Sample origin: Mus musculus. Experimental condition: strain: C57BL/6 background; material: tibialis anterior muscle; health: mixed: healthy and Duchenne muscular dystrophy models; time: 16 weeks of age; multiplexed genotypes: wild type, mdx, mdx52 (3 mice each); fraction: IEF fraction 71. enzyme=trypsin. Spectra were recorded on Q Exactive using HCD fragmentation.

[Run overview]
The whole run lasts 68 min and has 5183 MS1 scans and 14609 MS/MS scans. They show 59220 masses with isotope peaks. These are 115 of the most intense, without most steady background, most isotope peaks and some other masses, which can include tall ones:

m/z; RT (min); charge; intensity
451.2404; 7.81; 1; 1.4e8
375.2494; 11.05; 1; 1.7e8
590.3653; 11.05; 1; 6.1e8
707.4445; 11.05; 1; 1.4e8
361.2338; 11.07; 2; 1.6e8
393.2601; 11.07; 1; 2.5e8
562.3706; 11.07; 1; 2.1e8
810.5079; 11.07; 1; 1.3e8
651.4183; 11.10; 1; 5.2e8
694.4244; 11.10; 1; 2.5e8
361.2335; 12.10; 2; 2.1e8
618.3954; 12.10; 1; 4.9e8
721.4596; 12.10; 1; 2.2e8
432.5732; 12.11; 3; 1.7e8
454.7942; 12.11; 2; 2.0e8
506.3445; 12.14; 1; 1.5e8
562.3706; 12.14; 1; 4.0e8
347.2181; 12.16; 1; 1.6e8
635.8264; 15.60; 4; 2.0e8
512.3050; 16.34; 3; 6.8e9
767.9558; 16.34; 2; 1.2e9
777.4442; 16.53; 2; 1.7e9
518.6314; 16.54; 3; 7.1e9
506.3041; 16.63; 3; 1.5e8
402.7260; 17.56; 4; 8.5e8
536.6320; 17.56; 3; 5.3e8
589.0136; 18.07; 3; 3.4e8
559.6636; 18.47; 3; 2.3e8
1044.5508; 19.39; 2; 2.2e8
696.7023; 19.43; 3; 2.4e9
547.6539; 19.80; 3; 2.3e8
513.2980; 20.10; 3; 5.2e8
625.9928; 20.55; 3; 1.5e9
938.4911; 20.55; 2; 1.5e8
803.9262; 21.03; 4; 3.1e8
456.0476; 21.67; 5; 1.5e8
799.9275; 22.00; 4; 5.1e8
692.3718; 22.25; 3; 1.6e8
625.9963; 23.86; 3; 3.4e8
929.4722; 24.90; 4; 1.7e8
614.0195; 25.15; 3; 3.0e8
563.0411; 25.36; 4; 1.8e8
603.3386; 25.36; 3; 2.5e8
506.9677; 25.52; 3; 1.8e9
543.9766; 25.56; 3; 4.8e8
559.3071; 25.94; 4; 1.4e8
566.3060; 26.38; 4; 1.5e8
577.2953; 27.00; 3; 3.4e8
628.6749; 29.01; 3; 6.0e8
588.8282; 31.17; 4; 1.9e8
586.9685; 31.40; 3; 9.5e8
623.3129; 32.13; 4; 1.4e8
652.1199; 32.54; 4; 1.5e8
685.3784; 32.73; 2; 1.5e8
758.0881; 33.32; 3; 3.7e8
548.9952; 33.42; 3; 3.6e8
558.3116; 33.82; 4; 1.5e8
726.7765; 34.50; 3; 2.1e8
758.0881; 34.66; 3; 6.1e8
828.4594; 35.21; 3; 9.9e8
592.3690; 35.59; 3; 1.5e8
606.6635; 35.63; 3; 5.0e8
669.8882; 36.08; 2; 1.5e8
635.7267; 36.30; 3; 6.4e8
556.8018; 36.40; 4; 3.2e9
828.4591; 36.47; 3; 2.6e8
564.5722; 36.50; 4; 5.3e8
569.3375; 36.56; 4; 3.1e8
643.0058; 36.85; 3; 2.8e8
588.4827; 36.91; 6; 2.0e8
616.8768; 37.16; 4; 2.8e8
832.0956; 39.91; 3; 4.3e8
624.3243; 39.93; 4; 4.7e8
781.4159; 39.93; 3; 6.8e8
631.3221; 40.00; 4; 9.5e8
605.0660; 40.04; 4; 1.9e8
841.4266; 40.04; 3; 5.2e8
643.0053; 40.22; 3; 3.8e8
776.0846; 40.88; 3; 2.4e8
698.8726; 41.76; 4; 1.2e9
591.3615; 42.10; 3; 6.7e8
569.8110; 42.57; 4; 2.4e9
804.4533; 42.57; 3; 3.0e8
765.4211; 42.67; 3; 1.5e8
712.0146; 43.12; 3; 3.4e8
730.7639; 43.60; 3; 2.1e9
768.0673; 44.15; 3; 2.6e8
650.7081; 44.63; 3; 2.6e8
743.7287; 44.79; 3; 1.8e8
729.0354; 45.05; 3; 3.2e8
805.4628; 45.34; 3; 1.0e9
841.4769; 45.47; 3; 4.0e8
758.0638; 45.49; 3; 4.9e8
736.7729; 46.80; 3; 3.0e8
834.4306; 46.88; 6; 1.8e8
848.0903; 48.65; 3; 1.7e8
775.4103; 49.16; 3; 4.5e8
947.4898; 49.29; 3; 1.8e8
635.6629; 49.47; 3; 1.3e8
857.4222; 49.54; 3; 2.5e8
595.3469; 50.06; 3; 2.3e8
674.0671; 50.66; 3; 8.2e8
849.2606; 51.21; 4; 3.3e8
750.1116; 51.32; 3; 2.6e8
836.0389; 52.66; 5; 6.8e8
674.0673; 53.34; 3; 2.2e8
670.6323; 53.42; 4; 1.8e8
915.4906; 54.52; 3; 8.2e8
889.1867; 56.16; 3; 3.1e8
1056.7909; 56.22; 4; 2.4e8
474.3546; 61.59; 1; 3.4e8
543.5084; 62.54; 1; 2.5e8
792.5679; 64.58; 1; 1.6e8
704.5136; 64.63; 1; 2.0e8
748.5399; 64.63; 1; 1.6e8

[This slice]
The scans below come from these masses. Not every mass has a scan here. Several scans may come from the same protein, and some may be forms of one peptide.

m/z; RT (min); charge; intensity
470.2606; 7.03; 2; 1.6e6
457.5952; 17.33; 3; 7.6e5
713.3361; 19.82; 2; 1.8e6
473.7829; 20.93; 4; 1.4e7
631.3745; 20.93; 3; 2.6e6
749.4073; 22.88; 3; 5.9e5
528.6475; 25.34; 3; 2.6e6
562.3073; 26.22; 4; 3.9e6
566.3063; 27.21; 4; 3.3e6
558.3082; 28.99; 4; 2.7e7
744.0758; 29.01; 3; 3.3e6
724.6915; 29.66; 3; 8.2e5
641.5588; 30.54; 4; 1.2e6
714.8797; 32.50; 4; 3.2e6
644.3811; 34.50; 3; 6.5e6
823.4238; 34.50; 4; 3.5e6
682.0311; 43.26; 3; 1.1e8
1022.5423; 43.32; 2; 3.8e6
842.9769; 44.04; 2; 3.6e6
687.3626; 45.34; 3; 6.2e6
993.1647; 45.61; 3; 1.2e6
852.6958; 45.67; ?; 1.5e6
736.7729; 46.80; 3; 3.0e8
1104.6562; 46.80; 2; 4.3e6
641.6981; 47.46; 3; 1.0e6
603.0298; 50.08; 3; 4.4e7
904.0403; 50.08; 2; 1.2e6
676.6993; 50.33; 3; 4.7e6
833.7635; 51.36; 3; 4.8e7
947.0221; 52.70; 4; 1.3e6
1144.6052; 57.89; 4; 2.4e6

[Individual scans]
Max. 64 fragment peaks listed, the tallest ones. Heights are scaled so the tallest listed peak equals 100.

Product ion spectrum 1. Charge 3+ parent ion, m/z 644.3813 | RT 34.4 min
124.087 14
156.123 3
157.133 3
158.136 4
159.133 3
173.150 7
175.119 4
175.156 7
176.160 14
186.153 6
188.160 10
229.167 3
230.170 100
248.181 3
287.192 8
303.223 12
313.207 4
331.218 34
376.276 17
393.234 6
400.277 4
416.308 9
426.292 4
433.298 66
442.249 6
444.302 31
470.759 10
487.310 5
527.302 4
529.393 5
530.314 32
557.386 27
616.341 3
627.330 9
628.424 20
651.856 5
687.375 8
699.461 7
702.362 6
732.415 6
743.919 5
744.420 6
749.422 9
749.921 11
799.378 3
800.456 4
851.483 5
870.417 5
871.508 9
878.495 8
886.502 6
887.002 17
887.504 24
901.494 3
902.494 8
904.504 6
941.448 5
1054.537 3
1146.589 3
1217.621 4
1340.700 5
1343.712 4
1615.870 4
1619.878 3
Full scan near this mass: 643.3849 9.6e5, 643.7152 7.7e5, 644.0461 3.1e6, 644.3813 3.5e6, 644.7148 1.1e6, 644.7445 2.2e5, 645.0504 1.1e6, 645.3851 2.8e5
Match: [TMT6plex]-TLLARQIGK[Succinyl]M[Oxidation]LNAR via the M+1 peak [0.30]
Annotated peaks:
y1 175.12
y9 1146.59
y10^2+ 651.86
y11^2+ 687.38
y12^2+ 743.92
y13^2+ 800.46
b1 331.22
b2 444.30
b3 557.39
b4 628.42
b13^2+ 878.50
b2-18 426.29
a1 303.22
a2 416.31
a3 529.39
cleaved tag 230.17
y12^2+ iso1 744.42

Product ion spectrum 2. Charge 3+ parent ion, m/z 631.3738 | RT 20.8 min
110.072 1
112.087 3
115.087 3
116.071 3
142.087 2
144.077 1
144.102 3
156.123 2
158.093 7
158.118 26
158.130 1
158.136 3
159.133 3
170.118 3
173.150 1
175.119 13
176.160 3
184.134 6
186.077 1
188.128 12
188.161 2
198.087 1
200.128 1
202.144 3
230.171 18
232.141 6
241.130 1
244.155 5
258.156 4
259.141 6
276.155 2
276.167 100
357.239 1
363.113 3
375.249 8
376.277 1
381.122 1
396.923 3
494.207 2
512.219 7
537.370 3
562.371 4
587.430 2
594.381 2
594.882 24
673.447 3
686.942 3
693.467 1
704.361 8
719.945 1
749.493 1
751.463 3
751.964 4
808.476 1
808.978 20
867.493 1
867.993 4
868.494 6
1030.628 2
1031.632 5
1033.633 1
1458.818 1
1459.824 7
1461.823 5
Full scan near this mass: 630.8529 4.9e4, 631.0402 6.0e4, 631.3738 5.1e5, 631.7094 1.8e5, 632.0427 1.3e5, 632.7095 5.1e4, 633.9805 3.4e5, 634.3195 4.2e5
Match: [TMT6plex]-K[TMT6plex]K[TMT6plex]EDALEDTR [0.99]
Annotated peaks:
y1 175.12
y2 276.17
y6 704.36
b1 587.43
b3^2+ 537.37
b4^2+ 594.88
b6^2+ 686.94
b7^2+ 751.46
b8^2+ 808.98
y1-17 158.09
y2-18 258.16
y2-17 259.14
imm(R-17) 112.09
cleaved tag 230.17
b7^2+ iso1 751.96

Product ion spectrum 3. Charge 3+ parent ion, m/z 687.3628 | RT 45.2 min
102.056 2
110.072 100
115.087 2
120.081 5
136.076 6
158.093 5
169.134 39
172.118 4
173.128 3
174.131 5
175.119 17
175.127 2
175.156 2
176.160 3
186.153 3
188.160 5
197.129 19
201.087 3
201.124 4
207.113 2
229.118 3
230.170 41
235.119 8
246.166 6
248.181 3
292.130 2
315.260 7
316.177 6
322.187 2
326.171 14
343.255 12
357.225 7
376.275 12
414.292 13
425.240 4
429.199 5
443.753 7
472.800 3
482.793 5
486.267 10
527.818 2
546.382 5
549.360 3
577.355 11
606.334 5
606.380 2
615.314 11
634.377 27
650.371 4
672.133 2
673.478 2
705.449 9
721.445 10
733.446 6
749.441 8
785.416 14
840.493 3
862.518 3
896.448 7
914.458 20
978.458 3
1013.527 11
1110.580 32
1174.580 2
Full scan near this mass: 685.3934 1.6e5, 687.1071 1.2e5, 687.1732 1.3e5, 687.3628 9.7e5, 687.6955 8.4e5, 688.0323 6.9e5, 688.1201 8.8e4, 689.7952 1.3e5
Match: [TMT6plex]-LAYGVH[Oxidation]PVEVAEEVM[Oxidation]R [0.70]
Annotated peaks:
y1 175.12
y8 978.46
y10 1174.58
b1 343.26
b2 414.29
b3 577.36
b4 634.38
b5 733.45
b6^2+ 443.75
b9^2+ 606.33
y1-17 158.09
y3-64 357.23
y4-64 486.27
y5-64 615.31
y7-64 785.42
y8-64 914.46
y9-64 1013.53
y10-64 1110.58
a1 315.26
a3 549.36
a4 606.38
a5 705.45
internal-AYG 292.13
internal-PVE 326.17
internal-PVEV 425.24
internal-EVAE 429.20
imm(E) 102.06
imm(H) 110.07
imm(Y) 136.08
cleaved tag 230.17

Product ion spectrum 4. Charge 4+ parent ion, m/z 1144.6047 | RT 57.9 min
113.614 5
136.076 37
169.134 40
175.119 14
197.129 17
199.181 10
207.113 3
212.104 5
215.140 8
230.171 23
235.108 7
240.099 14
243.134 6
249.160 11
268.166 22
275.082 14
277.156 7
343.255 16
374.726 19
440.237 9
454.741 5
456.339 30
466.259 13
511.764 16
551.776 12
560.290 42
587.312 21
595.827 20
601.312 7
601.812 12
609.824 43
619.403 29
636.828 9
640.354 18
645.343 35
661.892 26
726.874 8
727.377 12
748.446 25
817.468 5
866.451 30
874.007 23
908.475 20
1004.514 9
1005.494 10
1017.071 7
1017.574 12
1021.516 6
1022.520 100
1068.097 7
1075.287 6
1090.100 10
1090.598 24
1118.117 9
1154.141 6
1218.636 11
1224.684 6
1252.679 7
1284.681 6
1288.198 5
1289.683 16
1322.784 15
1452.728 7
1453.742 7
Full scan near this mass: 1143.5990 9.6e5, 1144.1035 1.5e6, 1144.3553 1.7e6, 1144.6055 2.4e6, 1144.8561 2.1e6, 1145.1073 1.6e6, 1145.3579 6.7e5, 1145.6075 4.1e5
Match: [TMT6plex]-LLYEC[Carbamidomethyl]NPVAYIIEQAGGM[Oxidation]ATTGTQPVLDVK[TMT6plex]PESIHQR via the M+2 peak [0.90]
Annotated peaks:
y1 175.12
y3 440.24
y5 640.35
y7 866.45
y9 1322.78
y9^2+ 661.89
y13^2+ 874.01
y16^2+ 1017.07
y18^2+ 1118.12
b1 343.26
b2 456.34
b3 619.40
b4 748.45
b5 908.48
b6 1022.52
b8 1218.64
b9 1289.68
b6-18 1004.51
b6-17 1005.49
internal-PV-28 169.13
internal-PV 197.13
internal-AY-28 207.11
internal-NP 212.10
internal-IE-28 215.14
internal-AY 235.11
internal-IE 243.13
internal-LY-28 249.16
internal-PVA 268.17
internal-C[Carbamidomethyl]N 275.08
internal-LY 277.16
imm(Y) 136.08
cleaved tag 230.17
y16^2+ iso1 1017.57

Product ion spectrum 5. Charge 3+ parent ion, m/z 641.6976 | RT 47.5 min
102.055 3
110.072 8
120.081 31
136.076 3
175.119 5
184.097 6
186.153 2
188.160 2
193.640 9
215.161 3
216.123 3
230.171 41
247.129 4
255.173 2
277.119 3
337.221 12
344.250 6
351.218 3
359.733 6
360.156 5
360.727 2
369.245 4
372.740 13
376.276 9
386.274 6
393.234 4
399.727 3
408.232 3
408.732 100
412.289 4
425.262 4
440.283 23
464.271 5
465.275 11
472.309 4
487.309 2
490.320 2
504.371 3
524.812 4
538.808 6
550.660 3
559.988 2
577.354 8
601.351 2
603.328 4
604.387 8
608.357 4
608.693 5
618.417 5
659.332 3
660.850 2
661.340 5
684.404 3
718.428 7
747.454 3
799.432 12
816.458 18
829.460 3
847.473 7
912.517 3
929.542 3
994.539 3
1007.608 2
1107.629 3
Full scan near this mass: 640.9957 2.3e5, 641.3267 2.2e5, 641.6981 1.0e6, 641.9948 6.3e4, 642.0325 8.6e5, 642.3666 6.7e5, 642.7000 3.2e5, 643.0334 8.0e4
Match: [TMT6plex]-RAPFDLFENK[Succinyl]K[TMT6plex] [0.90]
Annotated peaks:
y1 376.28
y2 604.39
y3 718.43
y4 847.47
y5 994.54
y6 1107.63
b1 386.27
b1^2+ 193.64
b4^2+ 351.22
b5 816.46
b5^2+ 408.73
b6 929.54
b6^2+ 465.28
b7^2+ 538.81
b8^2+ 603.33
y4-18 829.46
b2-17 440.28
b4-17 684.40
b5-17 799.43
b5-18^2+ 399.73
b6-17 912.52
internal-FE 277.12
internal-PFD 360.16
imm(E) 102.06
imm(F) 120.08
cleaved tag 230.17

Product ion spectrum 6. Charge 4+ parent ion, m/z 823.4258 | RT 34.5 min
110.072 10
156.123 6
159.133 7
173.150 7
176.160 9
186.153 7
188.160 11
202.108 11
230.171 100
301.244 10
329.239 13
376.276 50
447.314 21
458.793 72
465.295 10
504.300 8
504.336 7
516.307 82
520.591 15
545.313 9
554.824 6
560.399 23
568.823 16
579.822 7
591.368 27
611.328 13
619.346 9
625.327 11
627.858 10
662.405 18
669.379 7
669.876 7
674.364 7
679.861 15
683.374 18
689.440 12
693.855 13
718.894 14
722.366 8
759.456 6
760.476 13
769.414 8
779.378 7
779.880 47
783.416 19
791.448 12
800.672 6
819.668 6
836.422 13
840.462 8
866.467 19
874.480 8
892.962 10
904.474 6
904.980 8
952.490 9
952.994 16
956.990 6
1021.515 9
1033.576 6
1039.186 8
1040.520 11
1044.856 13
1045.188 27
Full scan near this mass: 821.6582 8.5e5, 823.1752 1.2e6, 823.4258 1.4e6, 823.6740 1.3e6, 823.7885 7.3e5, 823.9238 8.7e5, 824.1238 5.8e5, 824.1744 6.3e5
Match: [TMT6plex]-VNK[TMT6plex]EC[Carbamidomethyl]C[Carbamidomethyl]HGDLLEC[Carbamidomethyl]ADDRAELAK[TMT6plex] [0.90]
Annotated peaks:
y1 376.28
y2 447.31
y3 560.40
y4 689.44
y5 760.48
y6^2+ 458.79
y7^2+ 516.31
y16^2+ 1021.52
b1 329.24
b4^2+ 465.30
b5^2+ 545.31
b6^2+ 625.33
b7^2+ 693.86
b8^2+ 722.37
b9^2+ 779.88
b10^2+ 836.42
b11^2+ 892.96
a1 301.24
imm(H) 110.07
cleaved tag 230.17

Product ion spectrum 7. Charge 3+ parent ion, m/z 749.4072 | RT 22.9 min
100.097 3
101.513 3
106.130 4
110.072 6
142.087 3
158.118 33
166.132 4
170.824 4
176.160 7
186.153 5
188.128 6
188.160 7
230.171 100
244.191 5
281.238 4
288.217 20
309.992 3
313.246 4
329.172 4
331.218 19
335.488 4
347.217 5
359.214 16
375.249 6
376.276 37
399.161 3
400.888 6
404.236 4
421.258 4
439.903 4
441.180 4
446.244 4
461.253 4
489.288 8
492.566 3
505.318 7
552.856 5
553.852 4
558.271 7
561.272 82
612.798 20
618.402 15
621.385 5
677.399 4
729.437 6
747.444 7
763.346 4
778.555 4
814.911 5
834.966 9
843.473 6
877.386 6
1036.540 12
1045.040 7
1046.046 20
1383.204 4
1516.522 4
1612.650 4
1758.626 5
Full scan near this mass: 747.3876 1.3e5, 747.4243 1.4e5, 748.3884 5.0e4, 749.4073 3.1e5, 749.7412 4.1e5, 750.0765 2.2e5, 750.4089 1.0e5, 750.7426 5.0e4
Match: [TMT6plex]-ESDW[Oxidation]NQHK[TMT6plex]ELEK[TMT6plex] [0.90]
Annotated peaks:
y1 376.28
y2 505.32
y3 618.40
y4 747.44
y5^2+ 552.86
y6^2+ 621.39
y9^2+ 843.47
b1 359.21
b2 446.24
b3 561.27
b4 763.35
b5 877.39
b9^2+ 814.91
y4-18 729.44
y9-17^2+ 834.97
a1 331.22
imm(H) 110.07
cleaved tag 230.17

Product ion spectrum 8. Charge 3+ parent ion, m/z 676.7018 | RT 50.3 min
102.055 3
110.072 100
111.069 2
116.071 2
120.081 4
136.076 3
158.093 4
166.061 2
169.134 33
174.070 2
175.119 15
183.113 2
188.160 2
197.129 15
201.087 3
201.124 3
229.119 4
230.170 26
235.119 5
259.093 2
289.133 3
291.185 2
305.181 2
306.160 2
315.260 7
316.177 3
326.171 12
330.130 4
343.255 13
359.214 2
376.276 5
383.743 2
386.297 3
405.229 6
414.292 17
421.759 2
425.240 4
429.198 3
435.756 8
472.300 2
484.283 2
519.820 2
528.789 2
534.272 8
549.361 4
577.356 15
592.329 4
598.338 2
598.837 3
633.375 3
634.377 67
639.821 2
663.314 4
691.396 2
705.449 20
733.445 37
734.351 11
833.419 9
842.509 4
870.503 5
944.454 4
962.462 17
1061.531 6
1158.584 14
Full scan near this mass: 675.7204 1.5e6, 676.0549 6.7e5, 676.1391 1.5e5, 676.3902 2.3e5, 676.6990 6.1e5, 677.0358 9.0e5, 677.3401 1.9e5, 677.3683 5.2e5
Match: [TMT6plex]-LAYGVHPVEVAEEVMR [0.99]
Annotated peaks:
y1 175.12
y2 306.16
y3 405.23
y4 534.27
y5 663.31
y6 734.35
y7 833.42
y8 962.46
y9 1061.53
y10 1158.58
b1 343.26
b2 414.29
b3 577.36
b4 634.38
b5 733.45
b6 870.50
b6^2+ 435.76
b7^2+ 484.28
b9^2+ 598.34
y1-17 158.09
y2-17 289.13
y8-18 944.45
a1 315.26
a2 386.30
a3 549.36
a5 705.45
a6 842.51
internal-PV-28 169.13
internal-PV 197.13
internal-AE 201.09
internal-VE-28 201.12
internal-VE 229.12
internal-HP 235.12
internal-EE 259.09
internal-PVE 326.17
internal-AEE 330.13
internal-PVEV 425.24
internal-EVAE 429.20
imm(E) 102.06
imm(H) 110.07
imm(Y) 136.08
cleaved tag 230.17
b9^2+ iso1 598.84

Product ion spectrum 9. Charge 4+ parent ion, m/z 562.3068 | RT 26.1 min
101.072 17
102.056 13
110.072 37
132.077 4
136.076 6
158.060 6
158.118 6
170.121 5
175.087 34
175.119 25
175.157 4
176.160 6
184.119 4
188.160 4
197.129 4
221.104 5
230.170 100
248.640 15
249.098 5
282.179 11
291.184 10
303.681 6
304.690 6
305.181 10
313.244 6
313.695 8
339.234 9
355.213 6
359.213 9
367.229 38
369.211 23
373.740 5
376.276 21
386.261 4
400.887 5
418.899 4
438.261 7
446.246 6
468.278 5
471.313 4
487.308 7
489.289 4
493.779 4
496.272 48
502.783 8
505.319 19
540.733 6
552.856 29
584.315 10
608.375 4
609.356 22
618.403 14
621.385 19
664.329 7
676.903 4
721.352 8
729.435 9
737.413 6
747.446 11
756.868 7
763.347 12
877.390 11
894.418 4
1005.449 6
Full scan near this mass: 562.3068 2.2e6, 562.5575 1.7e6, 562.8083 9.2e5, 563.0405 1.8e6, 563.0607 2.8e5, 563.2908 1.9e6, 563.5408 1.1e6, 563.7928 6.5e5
The same neutral mass as scan 7, in a different charge state, but 3 min later. The peaks in common include scan 7's b4, b5, y1, y2, y3, y4, y5^2+ and y6^2+.
Match: [TMT6plex]-ESDW[Oxidation]NQHK[TMT6plex]ELEK[TMT6plex] [0.75]
Annotated peaks:
y1 376.28
y2 505.32
y3 618.40
y4 747.45
y5^2+ 552.86
y6^2+ 621.39
b1 359.21
b2 446.25
b4 763.35
b5 877.39
b6 1005.45
y2-18 487.31
y4-18 729.44
y7-17^2+ 676.90
imm(Q) 101.07
imm(E) 102.06
imm(H) 110.07
cleaved tag 230.17

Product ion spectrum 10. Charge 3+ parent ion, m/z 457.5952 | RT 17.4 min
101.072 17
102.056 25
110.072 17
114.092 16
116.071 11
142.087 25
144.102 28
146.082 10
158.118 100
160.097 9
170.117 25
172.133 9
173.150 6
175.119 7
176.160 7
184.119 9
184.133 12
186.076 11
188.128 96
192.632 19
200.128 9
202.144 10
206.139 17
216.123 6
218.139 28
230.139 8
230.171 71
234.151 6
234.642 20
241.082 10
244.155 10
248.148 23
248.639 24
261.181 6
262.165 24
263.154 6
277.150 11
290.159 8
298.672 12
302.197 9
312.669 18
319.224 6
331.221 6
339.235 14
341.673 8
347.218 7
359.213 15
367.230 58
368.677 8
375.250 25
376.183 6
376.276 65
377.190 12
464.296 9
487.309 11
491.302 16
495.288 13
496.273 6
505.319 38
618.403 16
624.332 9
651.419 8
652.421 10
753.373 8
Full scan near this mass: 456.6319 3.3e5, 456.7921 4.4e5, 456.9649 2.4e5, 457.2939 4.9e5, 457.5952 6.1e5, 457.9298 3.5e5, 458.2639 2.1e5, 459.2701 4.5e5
Match: [TMT6plex]-HQEELEK[TMT6plex] [0.99]
Annotated peaks:
y1 376.28
y2 505.32
y3 618.40
b1 367.23
b1^2+ 184.12
b2 495.29
b2^2+ 248.15
b3 624.33
b3^2+ 312.67
b4 753.37
b4^2+ 377.19
y2-18 487.31
y2-18^2+ 244.16
b4-17^2+ 368.68
a1 339.24
imm(Q) 101.07
imm(E) 102.06
imm(H) 110.07
cleaved tag 230.17

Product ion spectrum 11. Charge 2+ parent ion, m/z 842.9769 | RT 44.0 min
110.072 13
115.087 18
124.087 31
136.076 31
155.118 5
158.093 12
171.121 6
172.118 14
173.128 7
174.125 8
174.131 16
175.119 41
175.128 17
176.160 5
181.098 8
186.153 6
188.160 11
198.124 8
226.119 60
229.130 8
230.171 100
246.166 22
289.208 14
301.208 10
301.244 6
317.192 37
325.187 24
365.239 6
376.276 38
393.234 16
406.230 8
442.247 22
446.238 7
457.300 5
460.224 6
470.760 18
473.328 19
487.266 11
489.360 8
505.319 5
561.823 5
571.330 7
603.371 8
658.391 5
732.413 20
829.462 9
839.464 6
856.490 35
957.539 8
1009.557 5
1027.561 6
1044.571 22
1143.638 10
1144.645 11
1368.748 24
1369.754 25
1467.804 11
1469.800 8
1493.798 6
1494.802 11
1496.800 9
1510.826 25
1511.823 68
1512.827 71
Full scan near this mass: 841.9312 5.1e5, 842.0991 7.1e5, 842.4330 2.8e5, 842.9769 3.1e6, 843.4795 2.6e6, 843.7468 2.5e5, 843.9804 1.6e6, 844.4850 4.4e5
Match: [TMT6plex]-AP[Oxidation]QVSTPTLVEAAR [0.70]
Annotated peaks:
y1 175.12
y3 317.19
y4 446.24
y6 658.39
y8 856.49
y9 957.54
y10 1044.57
y11 1143.64
b1 301.21
b6 829.46
b8 1027.56
b11 1368.75
b13 1510.83
y1-17 158.09
y2-17 229.13
y8-17 839.46
y9-17^2+ 470.76
b8-18 1009.56
b13-17 1493.80
cleaved tag 230.17
y11 iso1 1144.65
b11 iso1 1369.75

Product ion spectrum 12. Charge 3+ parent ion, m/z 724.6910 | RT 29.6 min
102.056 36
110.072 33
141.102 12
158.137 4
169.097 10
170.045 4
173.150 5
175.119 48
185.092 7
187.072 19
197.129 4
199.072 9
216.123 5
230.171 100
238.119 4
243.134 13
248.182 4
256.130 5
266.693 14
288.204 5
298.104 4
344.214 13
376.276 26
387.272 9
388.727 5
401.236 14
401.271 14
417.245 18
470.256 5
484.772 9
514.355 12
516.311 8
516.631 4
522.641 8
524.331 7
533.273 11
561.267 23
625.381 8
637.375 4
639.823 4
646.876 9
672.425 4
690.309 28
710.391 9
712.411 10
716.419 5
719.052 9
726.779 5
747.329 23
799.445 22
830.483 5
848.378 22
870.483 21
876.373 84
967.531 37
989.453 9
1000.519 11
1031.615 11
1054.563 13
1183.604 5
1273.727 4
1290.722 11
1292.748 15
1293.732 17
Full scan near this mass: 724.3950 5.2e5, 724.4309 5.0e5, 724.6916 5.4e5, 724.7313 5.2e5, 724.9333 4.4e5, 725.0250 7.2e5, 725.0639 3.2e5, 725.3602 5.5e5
Match: [TMT6plex]-NGC[Carbamidomethyl]EGEIESPASSTHVLR [0.99]
Annotated peaks:
y1 175.12
y2 288.20
y3 387.27
y4 524.33
y5 625.38
y6 712.41
y7 799.45
y8 870.48
y9 967.53
y10 1054.56
y11 1183.60
b1 344.21
b2 401.24
b3 561.27
b4 690.31
b5 747.33
b6 876.37
b7 989.45
a3 533.27
a6 848.38
internal-PA-28 141.10
internal-PA 169.10
internal-SP 185.09
internal-EG 187.07
internal-SPA-18 238.12
internal-EI 243.13
internal-SPA 256.13
imm(E) 102.06
imm(H) 110.07
cleaved tag 230.17

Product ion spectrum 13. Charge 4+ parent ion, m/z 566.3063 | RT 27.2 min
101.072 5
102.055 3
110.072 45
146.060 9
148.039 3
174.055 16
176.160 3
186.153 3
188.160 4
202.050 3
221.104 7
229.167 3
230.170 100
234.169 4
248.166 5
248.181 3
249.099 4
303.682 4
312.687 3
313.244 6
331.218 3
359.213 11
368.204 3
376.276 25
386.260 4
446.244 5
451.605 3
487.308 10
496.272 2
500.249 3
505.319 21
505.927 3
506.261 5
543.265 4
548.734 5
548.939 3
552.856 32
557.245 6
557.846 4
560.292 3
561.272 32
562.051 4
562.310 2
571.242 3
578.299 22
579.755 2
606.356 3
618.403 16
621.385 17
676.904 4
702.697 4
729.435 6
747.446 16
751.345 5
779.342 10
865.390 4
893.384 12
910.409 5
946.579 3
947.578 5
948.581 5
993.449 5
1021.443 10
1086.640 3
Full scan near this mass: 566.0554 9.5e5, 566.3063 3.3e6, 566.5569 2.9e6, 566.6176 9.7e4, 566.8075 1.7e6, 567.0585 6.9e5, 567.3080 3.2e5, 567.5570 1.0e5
Compared with scan 7, this peptide measures about 16.00 Da heavier. Shared peaks include that scan's b2, b3, y1, y2, y3, y4, y5^2+ and y6^2+. Moved by the same mass: that scan's b4 to 779.34, b5 to 893.38.
Match: [TMT6plex]-ESDW[Dioxidation]NQHK[TMT6plex]ELEK[TMT6plex] [0.90]
Annotated peaks:
y1 376.28
y2 505.32
y3 618.40
y4 747.45
y5^2+ 552.86
y6^2+ 621.39
b1 359.21
b2 446.24
b3 561.27
b4 779.34
b5 893.38
b6 1021.44
b7^2+ 579.76
b8^3+ 505.93
b9^3+ 548.94
y2-18 487.31
y4-18 729.44
y7-17^2+ 676.90
b3-18 543.27
b7-17^2+ 571.24
a1 331.22
a4 751.35
a5 865.39
a6 993.45
precursor-17^4+ 562.05
imm(Q) 101.07
imm(E) 102.06
imm(H) 110.07
cleaved tag 230.17
b8^3+ iso1 506.26

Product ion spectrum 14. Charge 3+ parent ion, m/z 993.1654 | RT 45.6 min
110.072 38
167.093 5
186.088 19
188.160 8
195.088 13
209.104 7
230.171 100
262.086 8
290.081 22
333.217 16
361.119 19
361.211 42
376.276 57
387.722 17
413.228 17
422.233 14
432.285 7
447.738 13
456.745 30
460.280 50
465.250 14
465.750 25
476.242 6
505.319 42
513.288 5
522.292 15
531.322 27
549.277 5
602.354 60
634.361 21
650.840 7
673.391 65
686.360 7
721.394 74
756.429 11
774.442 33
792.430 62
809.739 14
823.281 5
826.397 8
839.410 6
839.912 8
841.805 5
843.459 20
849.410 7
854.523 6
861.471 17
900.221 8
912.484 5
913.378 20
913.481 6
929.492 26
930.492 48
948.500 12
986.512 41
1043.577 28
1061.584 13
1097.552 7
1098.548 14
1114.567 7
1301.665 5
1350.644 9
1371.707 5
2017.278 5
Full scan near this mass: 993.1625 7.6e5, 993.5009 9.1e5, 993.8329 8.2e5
Match: [TMT6plex]-MVAAATSSLC[Carbamidomethyl]EAANASVQGHASEEK[TMT6plex] [0.99]
Annotated peaks:
y1 376.28
y2 505.32
y3 634.36
y4 721.39
y5 792.43
y6 929.49
y6^2+ 465.25
y7 986.51
y8 1114.57
y10^2+ 650.84
y11 1371.71
y11^2+ 686.36
b1 361.21
b2 460.28
b3 531.32
b4 602.35
b5 673.39
b6 774.44
b7 861.47
b8 948.50
b9 1061.58
y8-17 1097.55
y8-17^2+ 549.28
b6-18 756.43
b7-18 843.46
b8-18 930.49
b9-18 1043.58
a1 333.22
a2 432.29
internal-GH-28 167.09
internal-AN 186.09
internal-GH 195.09
internal-HA 209.10
internal-C[Carbamidomethyl]E-28 262.09
internal-C[Carbamidomethyl]E 290.08
internal-C[Carbamidomethyl]EA 361.12
imm(H) 110.07
cleaved tag 230.17

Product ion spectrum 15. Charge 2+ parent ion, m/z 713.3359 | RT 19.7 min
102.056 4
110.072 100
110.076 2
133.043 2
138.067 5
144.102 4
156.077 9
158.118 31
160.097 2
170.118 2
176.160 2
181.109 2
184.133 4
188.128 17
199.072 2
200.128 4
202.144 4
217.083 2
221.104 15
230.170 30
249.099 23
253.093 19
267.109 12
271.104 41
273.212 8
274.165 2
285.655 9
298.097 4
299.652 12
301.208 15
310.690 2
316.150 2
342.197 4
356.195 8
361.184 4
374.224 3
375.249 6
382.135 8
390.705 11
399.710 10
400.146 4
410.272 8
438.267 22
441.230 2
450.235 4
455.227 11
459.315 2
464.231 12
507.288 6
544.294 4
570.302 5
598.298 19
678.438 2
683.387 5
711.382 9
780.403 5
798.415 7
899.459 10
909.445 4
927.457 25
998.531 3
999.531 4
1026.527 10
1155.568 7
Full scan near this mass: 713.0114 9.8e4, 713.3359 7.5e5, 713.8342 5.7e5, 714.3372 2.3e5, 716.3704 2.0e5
Match: [TMT6plex]-AHC[Carbamidomethyl]LSEVEHD [0.99]
Annotated peaks:
y2 271.10
y3 400.15
b1 301.21
b2 438.27
b3 598.30
b4 711.38
b5 798.42
b5^2+ 399.71
b6 927.46
b6^2+ 464.23
b7 1026.53
b8 1155.57
y2-18 253.09
y3-18 382.14
b5-18 780.40
b5-18^2+ 390.71
b6-18 909.45
b6-18^2+ 455.23
a1 273.21
a2 410.27
a3 570.30
a4 683.39
a6 899.46
a7 998.53
internal-SE-18 199.07
internal-SE 217.08
internal-EH-18 249.10
internal-EH 267.11
internal-HC[Carbamidomethyl] 298.10
internal-SEV 316.15
imm(E) 102.06
imm(H) 110.07
imm(C(cam)) 133.04
cleaved tag 230.17
a7 iso1 999.53

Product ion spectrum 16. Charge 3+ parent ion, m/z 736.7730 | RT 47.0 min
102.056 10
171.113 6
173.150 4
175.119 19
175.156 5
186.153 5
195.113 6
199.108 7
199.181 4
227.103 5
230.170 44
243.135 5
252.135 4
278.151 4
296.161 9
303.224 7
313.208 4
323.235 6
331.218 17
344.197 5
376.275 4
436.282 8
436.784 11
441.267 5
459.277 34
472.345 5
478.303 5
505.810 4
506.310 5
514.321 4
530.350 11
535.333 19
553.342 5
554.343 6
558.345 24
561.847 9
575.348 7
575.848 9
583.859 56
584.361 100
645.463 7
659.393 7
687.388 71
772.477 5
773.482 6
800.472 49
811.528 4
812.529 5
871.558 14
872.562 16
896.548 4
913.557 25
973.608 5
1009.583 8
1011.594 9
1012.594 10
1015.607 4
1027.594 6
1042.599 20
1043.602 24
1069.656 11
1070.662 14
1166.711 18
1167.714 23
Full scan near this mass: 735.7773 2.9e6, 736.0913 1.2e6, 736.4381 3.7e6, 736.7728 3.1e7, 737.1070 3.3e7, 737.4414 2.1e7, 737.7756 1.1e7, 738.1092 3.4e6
Match: [TMT6plex]-TQVELLEPPTPELK[TMT6plex]R [0.99]
Annotated peaks:
y1 175.12
y3 645.46
y3^2+ 323.24
y5 871.56
y5^2+ 436.28
y7 1069.66
y7^2+ 535.33
y8 1166.71
y8^2+ 583.86
b1 331.22
b2 459.28
b3 558.35
b4 687.39
b5 800.47
b6 913.56
b7 1042.60
y8-17^2+ 575.35
b2-18 441.27
a1 303.22
a3 530.35
a4 659.39
a5 772.48
internal-PT-28 171.11
internal-PP 195.11
internal-PT 199.11
internal-EP 227.10
internal-EL 243.14
internal-PPT-18 278.15
internal-PPT 296.16
imm(E) 102.06
cleaved tag 230.17
y8-17^2+ iso1 575.85
b7 iso1 1043.60
y8 iso1 1167.71

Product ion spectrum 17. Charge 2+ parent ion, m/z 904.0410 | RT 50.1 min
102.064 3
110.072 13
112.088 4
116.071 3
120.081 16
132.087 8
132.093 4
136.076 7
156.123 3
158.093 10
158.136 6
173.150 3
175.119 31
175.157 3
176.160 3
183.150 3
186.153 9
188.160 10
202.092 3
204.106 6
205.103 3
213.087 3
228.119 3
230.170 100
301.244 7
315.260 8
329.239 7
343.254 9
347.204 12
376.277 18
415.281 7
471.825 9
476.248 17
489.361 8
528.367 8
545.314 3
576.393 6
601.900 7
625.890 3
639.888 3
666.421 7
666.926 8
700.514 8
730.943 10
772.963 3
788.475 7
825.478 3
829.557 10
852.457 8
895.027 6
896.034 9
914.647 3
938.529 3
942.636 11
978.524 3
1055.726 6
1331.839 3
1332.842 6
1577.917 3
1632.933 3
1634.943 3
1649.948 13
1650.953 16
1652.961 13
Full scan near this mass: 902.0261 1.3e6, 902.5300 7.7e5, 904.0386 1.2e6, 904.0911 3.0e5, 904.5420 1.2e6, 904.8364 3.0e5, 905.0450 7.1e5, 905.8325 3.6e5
Match: [TMT6plex]-LK[TMT6plex]ELIFEETAR [0.99]
Annotated peaks:
y1 175.12
y3 347.20
y4 476.25
y8 978.52
b1 343.25
b2 700.51
b3 829.56
b4 942.64
b5 1055.73
b5^2+ 528.37
b6^2+ 601.90
b7 1331.84
b7^2+ 666.42
b8^2+ 730.94
y1-17 158.09
a1 315.26
a4 914.65
precursor-18^2+ 895.03
imm(R-17) 112.09
imm(F) 120.08
cleaved tag 230.17
b7^2+ iso1 666.93

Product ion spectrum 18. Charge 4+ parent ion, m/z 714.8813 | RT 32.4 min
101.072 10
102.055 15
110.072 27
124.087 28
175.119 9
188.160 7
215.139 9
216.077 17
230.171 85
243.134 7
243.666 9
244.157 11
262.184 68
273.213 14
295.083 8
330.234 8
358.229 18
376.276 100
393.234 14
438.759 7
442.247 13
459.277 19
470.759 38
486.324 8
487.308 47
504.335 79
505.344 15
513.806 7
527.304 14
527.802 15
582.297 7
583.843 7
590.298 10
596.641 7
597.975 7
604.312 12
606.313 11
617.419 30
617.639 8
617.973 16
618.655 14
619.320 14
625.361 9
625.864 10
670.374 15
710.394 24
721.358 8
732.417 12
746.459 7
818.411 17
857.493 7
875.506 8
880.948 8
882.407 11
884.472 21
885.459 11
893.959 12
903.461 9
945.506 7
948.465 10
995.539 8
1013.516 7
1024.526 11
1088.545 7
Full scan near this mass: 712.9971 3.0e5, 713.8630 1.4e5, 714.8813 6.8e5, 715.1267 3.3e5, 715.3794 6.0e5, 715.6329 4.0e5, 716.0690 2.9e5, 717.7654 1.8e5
Match: [TMT6plex]-QTM[Oxidation]QVDEHARPQTTLEQ[Deamidated]LQK[TMT6plex] [0.98]
Annotated peaks:
y1 376.28
y2 504.34
y3 617.42
y4 746.46
y5 875.51
b1 358.23
b2 459.28
b3 606.31
b6 948.47
b10^2+ 721.36
y2-18 486.32
y2-17 487.31
y2-17^2+ 244.16
y5-18 857.49
b2-17 442.25
b4-64 670.37
b6-64 884.47
b7-64 1013.52
a1 330.23
imm(Q) 101.07
imm(E) 102.06
imm(H) 110.07
cleaved tag 230.17

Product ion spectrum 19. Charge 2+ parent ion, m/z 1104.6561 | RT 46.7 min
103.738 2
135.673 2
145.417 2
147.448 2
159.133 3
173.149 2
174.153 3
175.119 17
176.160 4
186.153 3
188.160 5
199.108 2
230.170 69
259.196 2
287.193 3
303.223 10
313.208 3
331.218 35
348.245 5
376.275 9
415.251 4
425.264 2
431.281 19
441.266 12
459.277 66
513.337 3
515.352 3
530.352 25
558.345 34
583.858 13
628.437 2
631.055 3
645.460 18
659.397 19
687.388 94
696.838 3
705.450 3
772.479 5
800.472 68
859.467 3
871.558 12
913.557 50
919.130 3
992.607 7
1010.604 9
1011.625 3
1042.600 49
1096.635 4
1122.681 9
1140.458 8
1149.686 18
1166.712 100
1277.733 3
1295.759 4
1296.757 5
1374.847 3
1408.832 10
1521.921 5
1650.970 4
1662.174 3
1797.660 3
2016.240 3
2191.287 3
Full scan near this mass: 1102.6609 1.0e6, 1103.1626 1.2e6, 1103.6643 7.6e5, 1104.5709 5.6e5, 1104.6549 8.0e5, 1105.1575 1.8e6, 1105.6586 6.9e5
The same neutral mass as scan 16, at another charge and at about the same time. Shared peaks include scan 16's b5, b6, b7, y1, y3, y5, y8 and y8^2+.
Match: [TMT6plex]-TQVELLEPPTPELK[TMT6plex]R [0.99]
Annotated peaks:
y1 175.12
y3 645.46
y5 871.56
y8 1166.71
y8^2+ 583.86
y9 1295.76
y10 1408.83
y11 1521.92
y12 1650.97
b1 331.22
b2 459.28
b3 558.35
b4 687.39
b5 800.47
b6 913.56
b7 1042.60
y2-17 515.35
y3-17 628.44
y8-17 1149.69
y9-18 1277.73
b2-18 441.27
a1 303.22
a2 431.28
a3 530.35
a4 659.40
a5 772.48
internal-PT 199.11
cleaved tag 230.17
y9 iso1 1296.76

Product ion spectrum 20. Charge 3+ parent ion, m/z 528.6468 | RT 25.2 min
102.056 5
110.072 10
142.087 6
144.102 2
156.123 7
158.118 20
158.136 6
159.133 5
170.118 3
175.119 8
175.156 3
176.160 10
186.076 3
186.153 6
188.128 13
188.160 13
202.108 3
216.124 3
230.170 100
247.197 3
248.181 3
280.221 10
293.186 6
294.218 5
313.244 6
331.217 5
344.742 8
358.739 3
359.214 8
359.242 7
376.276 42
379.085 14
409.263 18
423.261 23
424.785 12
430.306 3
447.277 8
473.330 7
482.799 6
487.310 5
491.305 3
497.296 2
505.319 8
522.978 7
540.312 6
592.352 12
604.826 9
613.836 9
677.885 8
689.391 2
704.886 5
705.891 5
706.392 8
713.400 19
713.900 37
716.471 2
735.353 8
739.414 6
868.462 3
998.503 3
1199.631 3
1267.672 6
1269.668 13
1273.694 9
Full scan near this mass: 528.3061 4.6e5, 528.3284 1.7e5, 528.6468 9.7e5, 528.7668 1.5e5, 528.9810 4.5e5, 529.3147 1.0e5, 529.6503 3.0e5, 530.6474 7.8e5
Match: [TMT6plex]-K[TMT6plex]EEFSEK[TMT6plex] [0.99]
Annotated peaks:
y1 376.28
y2 505.32
y3 592.35
y4 739.41
y5 868.46
b1^2+ 294.22
b2 716.47
b2^2+ 358.74
b3^2+ 423.26
b5^2+ 540.31
b6^2+ 604.83
y2-18 487.31
imm(E) 102.06
cleaved tag 230.17

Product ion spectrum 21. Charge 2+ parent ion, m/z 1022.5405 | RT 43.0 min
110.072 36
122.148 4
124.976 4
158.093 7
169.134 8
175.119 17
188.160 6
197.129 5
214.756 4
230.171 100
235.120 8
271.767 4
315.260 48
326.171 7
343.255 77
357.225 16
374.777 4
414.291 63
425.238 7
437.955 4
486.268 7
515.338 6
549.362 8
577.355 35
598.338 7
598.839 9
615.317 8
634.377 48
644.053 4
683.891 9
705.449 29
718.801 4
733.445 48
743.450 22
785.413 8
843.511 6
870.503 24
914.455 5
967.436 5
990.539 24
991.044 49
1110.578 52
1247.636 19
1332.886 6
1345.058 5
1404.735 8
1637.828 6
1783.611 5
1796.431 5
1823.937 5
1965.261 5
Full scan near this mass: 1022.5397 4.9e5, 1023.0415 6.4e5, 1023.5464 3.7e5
Relative to scan 8, this peptide measures about 15.98 Da heavier. The peaks in common include scan 8's b1, b2, b3, b4, b5, b6, b9^2+ and y1.
Match: [TMT6plex]-LAYGVHPVEVAEEVM[Oxidation]R [0.99]
Annotated peaks:
y1 175.12
b1 343.26
b2 414.29
b3 577.36
b4 634.38
b5 733.45
b6 870.50
b9^2+ 598.34
y1-17 158.09
y3-64 357.23
y4-64 486.27
y7-64 785.41
y8-64 914.46
y10-64 1110.58
y11-64 1247.64
y15-64 1637.83
a1 315.26
a3 549.36
a5 705.45
precursor-64^2+ 990.54
internal-PV-28 169.13
internal-PV 197.13
internal-HP 235.12
internal-PVE 326.17
internal-PVEV 425.24
imm(H) 110.07
cleaved tag 230.17
b9^2+ iso1 598.84
precursor-64^2+ iso1 991.04

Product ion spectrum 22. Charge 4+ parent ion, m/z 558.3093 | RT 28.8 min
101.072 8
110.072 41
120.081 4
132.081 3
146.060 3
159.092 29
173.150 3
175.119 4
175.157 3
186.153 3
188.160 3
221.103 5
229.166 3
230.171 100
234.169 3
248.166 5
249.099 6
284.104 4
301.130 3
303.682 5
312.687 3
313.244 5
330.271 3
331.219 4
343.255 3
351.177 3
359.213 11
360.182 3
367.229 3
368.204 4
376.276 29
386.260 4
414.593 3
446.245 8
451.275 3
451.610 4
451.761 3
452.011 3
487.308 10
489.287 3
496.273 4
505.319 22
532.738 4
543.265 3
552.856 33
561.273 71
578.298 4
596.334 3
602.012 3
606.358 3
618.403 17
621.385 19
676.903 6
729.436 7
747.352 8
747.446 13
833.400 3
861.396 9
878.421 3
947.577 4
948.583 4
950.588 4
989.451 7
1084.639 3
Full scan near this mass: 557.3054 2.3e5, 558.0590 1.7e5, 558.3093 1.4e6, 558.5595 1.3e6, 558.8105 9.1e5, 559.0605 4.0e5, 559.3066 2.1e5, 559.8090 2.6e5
Against scan 7, the neutral mass is about 15.99 Da lighter. Recurring here: that scan's b2, b3, y1, y2, y3, y4, y5^2+ and y6^2+. Shifted by that mass: scan 7's b4 to 747.35, b5 to 861.40.
Match: [TMT6plex]-ESDWNQHK[TMT6plex]ELEK[TMT6plex] [0.99]
Annotated peaks:
y1 376.28
y2 505.32
y3 618.40
y4 747.45
y5^2+ 552.86
y6^2+ 621.39
y6^3+ 414.59
b1 359.21
b2 446.25
b3 561.27
b4 747.35
b5 861.40
b6 989.45
y2-18 487.31
y4-18 729.44
y7-17^2+ 676.90
b3-18 543.27
a1 331.22
a5 833.40
internal-WN 301.13
imm(Q) 101.07
imm(H) 110.07
imm(W) 159.09
cleaved tag 230.17

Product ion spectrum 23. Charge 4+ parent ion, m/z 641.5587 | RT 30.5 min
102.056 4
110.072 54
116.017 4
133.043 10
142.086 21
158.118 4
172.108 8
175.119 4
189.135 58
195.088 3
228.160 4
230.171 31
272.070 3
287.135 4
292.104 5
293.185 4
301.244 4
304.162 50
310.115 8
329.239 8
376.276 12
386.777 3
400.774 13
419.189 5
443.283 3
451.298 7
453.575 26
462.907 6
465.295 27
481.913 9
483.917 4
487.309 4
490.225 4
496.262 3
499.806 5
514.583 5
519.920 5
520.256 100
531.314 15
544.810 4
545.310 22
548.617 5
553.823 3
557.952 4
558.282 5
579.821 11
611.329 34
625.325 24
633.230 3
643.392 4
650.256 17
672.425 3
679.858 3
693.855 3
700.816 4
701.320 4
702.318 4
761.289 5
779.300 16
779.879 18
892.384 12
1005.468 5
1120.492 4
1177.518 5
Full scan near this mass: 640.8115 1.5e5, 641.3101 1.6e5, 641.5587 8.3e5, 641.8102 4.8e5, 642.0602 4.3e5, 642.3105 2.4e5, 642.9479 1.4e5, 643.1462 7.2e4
Relative to scan 6, this peptide measures about 727.47 Da lighter. Recurring here: scan 6's b1, b4^2+, b5^2+, b6^2+, b7^2+ and b9^2+.
Match: [TMT6plex]-VNK[TMT6plex]EC[Carbamidomethyl]C[Carbamidomethyl]HGDLLEC[Carbamidomethyl]ADDR[Methyl] [0.80]; alternatively [TMT6plex]-VNK[TMT6plex]EC[Carbamidomethyl]C[Carbamidomethyl]HGDLLEC[Carbamidomethyl]ADD[Methyl]R [0.10]
Localization is not certain.
Annotated peaks (best match):
y1 189.14
y2 304.16
y3 419.19
y4 490.23
y5 650.26
y6 779.30
y7 892.38
y8 1005.47
y9 1120.49
y10 1177.52
b1 329.24
b2 443.28
b3^2+ 400.77
b4^2+ 465.30
b5^2+ 545.31
b6^2+ 625.33
b7^2+ 693.86
b7^3+ 462.91
b8^3+ 481.91
b9^2+ 779.88
b9^3+ 520.26
b10^3+ 557.95
y1-17 172.11
y2-17 287.14
y5-17 633.23
y6-18 761.29
a1 301.24
internal-HG 195.09
internal-HGD 310.12
internal-K[TMT6plex]E 487.31
imm(E) 102.06
imm(H) 110.07
imm(C(cam)) 133.04
cleaved tag 230.17
b10^3+ iso1 558.28

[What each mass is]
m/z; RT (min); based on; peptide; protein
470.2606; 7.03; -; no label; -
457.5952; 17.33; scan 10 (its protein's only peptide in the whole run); [TMT6plex]-HQEELEK[TMT6plex]; Scn4a (rests on one peptide)
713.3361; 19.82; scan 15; [TMT6plex]-AHC[Carbamidomethyl]LSEVEHD; Alb
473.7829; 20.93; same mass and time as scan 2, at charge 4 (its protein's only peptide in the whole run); [TMT6plex]-K[TMT6plex]K[TMT6plex]EDALEDTR; Clu (rests on one peptide)
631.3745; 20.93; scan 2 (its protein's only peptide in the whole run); [TMT6plex]-K[TMT6plex]K[TMT6plex]EDALEDTR; Clu (rests on one peptide)
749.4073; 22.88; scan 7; [TMT6plex]-ESDW[Oxidation]NQHK[TMT6plex]ELEK[TMT6plex]; Bin1
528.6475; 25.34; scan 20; [TMT6plex]-K[TMT6plex]EEFSEK[TMT6plex]; Eea1
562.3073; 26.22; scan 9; [TMT6plex]-ESDW[Oxidation]NQHK[TMT6plex]ELEK[TMT6plex] (uncertain); Bin1, if the peptide is right
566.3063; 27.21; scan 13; [TMT6plex]-ESDW[Dioxidation]NQHK[TMT6plex]ELEK[TMT6plex]; Bin1
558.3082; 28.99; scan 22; [TMT6plex]-ESDWNQHK[TMT6plex]ELEK[TMT6plex]; Bin1
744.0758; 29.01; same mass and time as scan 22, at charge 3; [TMT6plex]-ESDWNQHK[TMT6plex]ELEK[TMT6plex]; Bin1
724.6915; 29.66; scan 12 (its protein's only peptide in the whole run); [TMT6plex]-NGC[Carbamidomethyl]EGEIESPASSTHVLR; Itgb5 (rests on one peptide)
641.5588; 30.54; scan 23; [TMT6plex]-VNK[TMT6plex]EC[Carbamidomethyl]C[Carbamidomethyl]HGDLLEC[Carbamidomethyl]ADDR[Methyl] (site uncertain); Alb
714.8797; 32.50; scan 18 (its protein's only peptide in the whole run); [TMT6plex]-QTM[Oxidation]QVDEHARPQTTLEQ[Deamidated]LQK[TMT6plex]; Acaa2 (rests on one peptide)
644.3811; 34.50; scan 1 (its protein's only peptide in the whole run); [TMT6plex]-TLLARQIGK[Succinyl]M[Oxidation]LNAR via the M+1 peak (only a guess); Nsf, if the peptide is right (rests on one peptide)
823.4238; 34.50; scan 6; [TMT6plex]-VNK[TMT6plex]EC[Carbamidomethyl]C[Carbamidomethyl]HGDLLEC[Carbamidomethyl]ADDRAELAK[TMT6plex]; Alb
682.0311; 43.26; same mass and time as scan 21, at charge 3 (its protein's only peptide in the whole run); [TMT6plex]-LAYGVHPVEVAEEVM[Oxidation]R; Dhrs7c (rests on one peptide)
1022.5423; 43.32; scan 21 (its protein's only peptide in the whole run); [TMT6plex]-LAYGVHPVEVAEEVM[Oxidation]R; Dhrs7c (rests on one peptide)
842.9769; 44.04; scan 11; [TMT6plex]-AP[Oxidation]QVSTPTLVEAAR (uncertain); Alb, if the peptide is right
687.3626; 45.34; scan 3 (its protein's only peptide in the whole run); [TMT6plex]-LAYGVH[Oxidation]PVEVAEEVM[Oxidation]R (uncertain); Dhrs7c, if the peptide is right (rests on one peptide)
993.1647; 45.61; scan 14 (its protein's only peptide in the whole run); [TMT6plex]-MVAAATSSLC[Carbamidomethyl]EAANASVQGHASEEK[TMT6plex]; Tln2 (rests on one peptide)
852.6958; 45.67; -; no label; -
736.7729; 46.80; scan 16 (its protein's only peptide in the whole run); [TMT6plex]-TQVELLEPPTPELK[TMT6plex]R; Gys1 (rests on one peptide)
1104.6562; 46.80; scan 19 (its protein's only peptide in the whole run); [TMT6plex]-TQVELLEPPTPELK[TMT6plex]R; Gys1 (rests on one peptide)
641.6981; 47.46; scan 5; [TMT6plex]-RAPFDLFENK[Succinyl]K[TMT6plex]; Hsp90ab1
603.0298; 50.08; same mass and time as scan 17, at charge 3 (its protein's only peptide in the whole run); [TMT6plex]-LK[TMT6plex]ELIFEETAR; Mapk1 (rests on one peptide)
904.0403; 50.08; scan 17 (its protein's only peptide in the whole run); [TMT6plex]-LK[TMT6plex]ELIFEETAR; Mapk1 (rests on one peptide)
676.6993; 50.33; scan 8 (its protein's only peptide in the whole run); [TMT6plex]-LAYGVHPVEVAEEVMR; Dhrs7c (rests on one peptide)
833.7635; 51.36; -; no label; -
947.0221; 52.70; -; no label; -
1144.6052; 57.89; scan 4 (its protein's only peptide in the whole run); [TMT6plex]-LLYEC[Carbamidomethyl]NPVAYIIEQAGGM[Oxidation]ATTGTQPVLDVK[TMT6plex]PESIHQR via the M+2 peak; Fbp2 (rests on one peptide)

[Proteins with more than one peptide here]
- Scans 6, 15 and 23: 3 peptides of Albumin (Alb, P07724). These scans cover residues 265-286 and 311-320 of its 608 residues. Scan 11 may belong here too.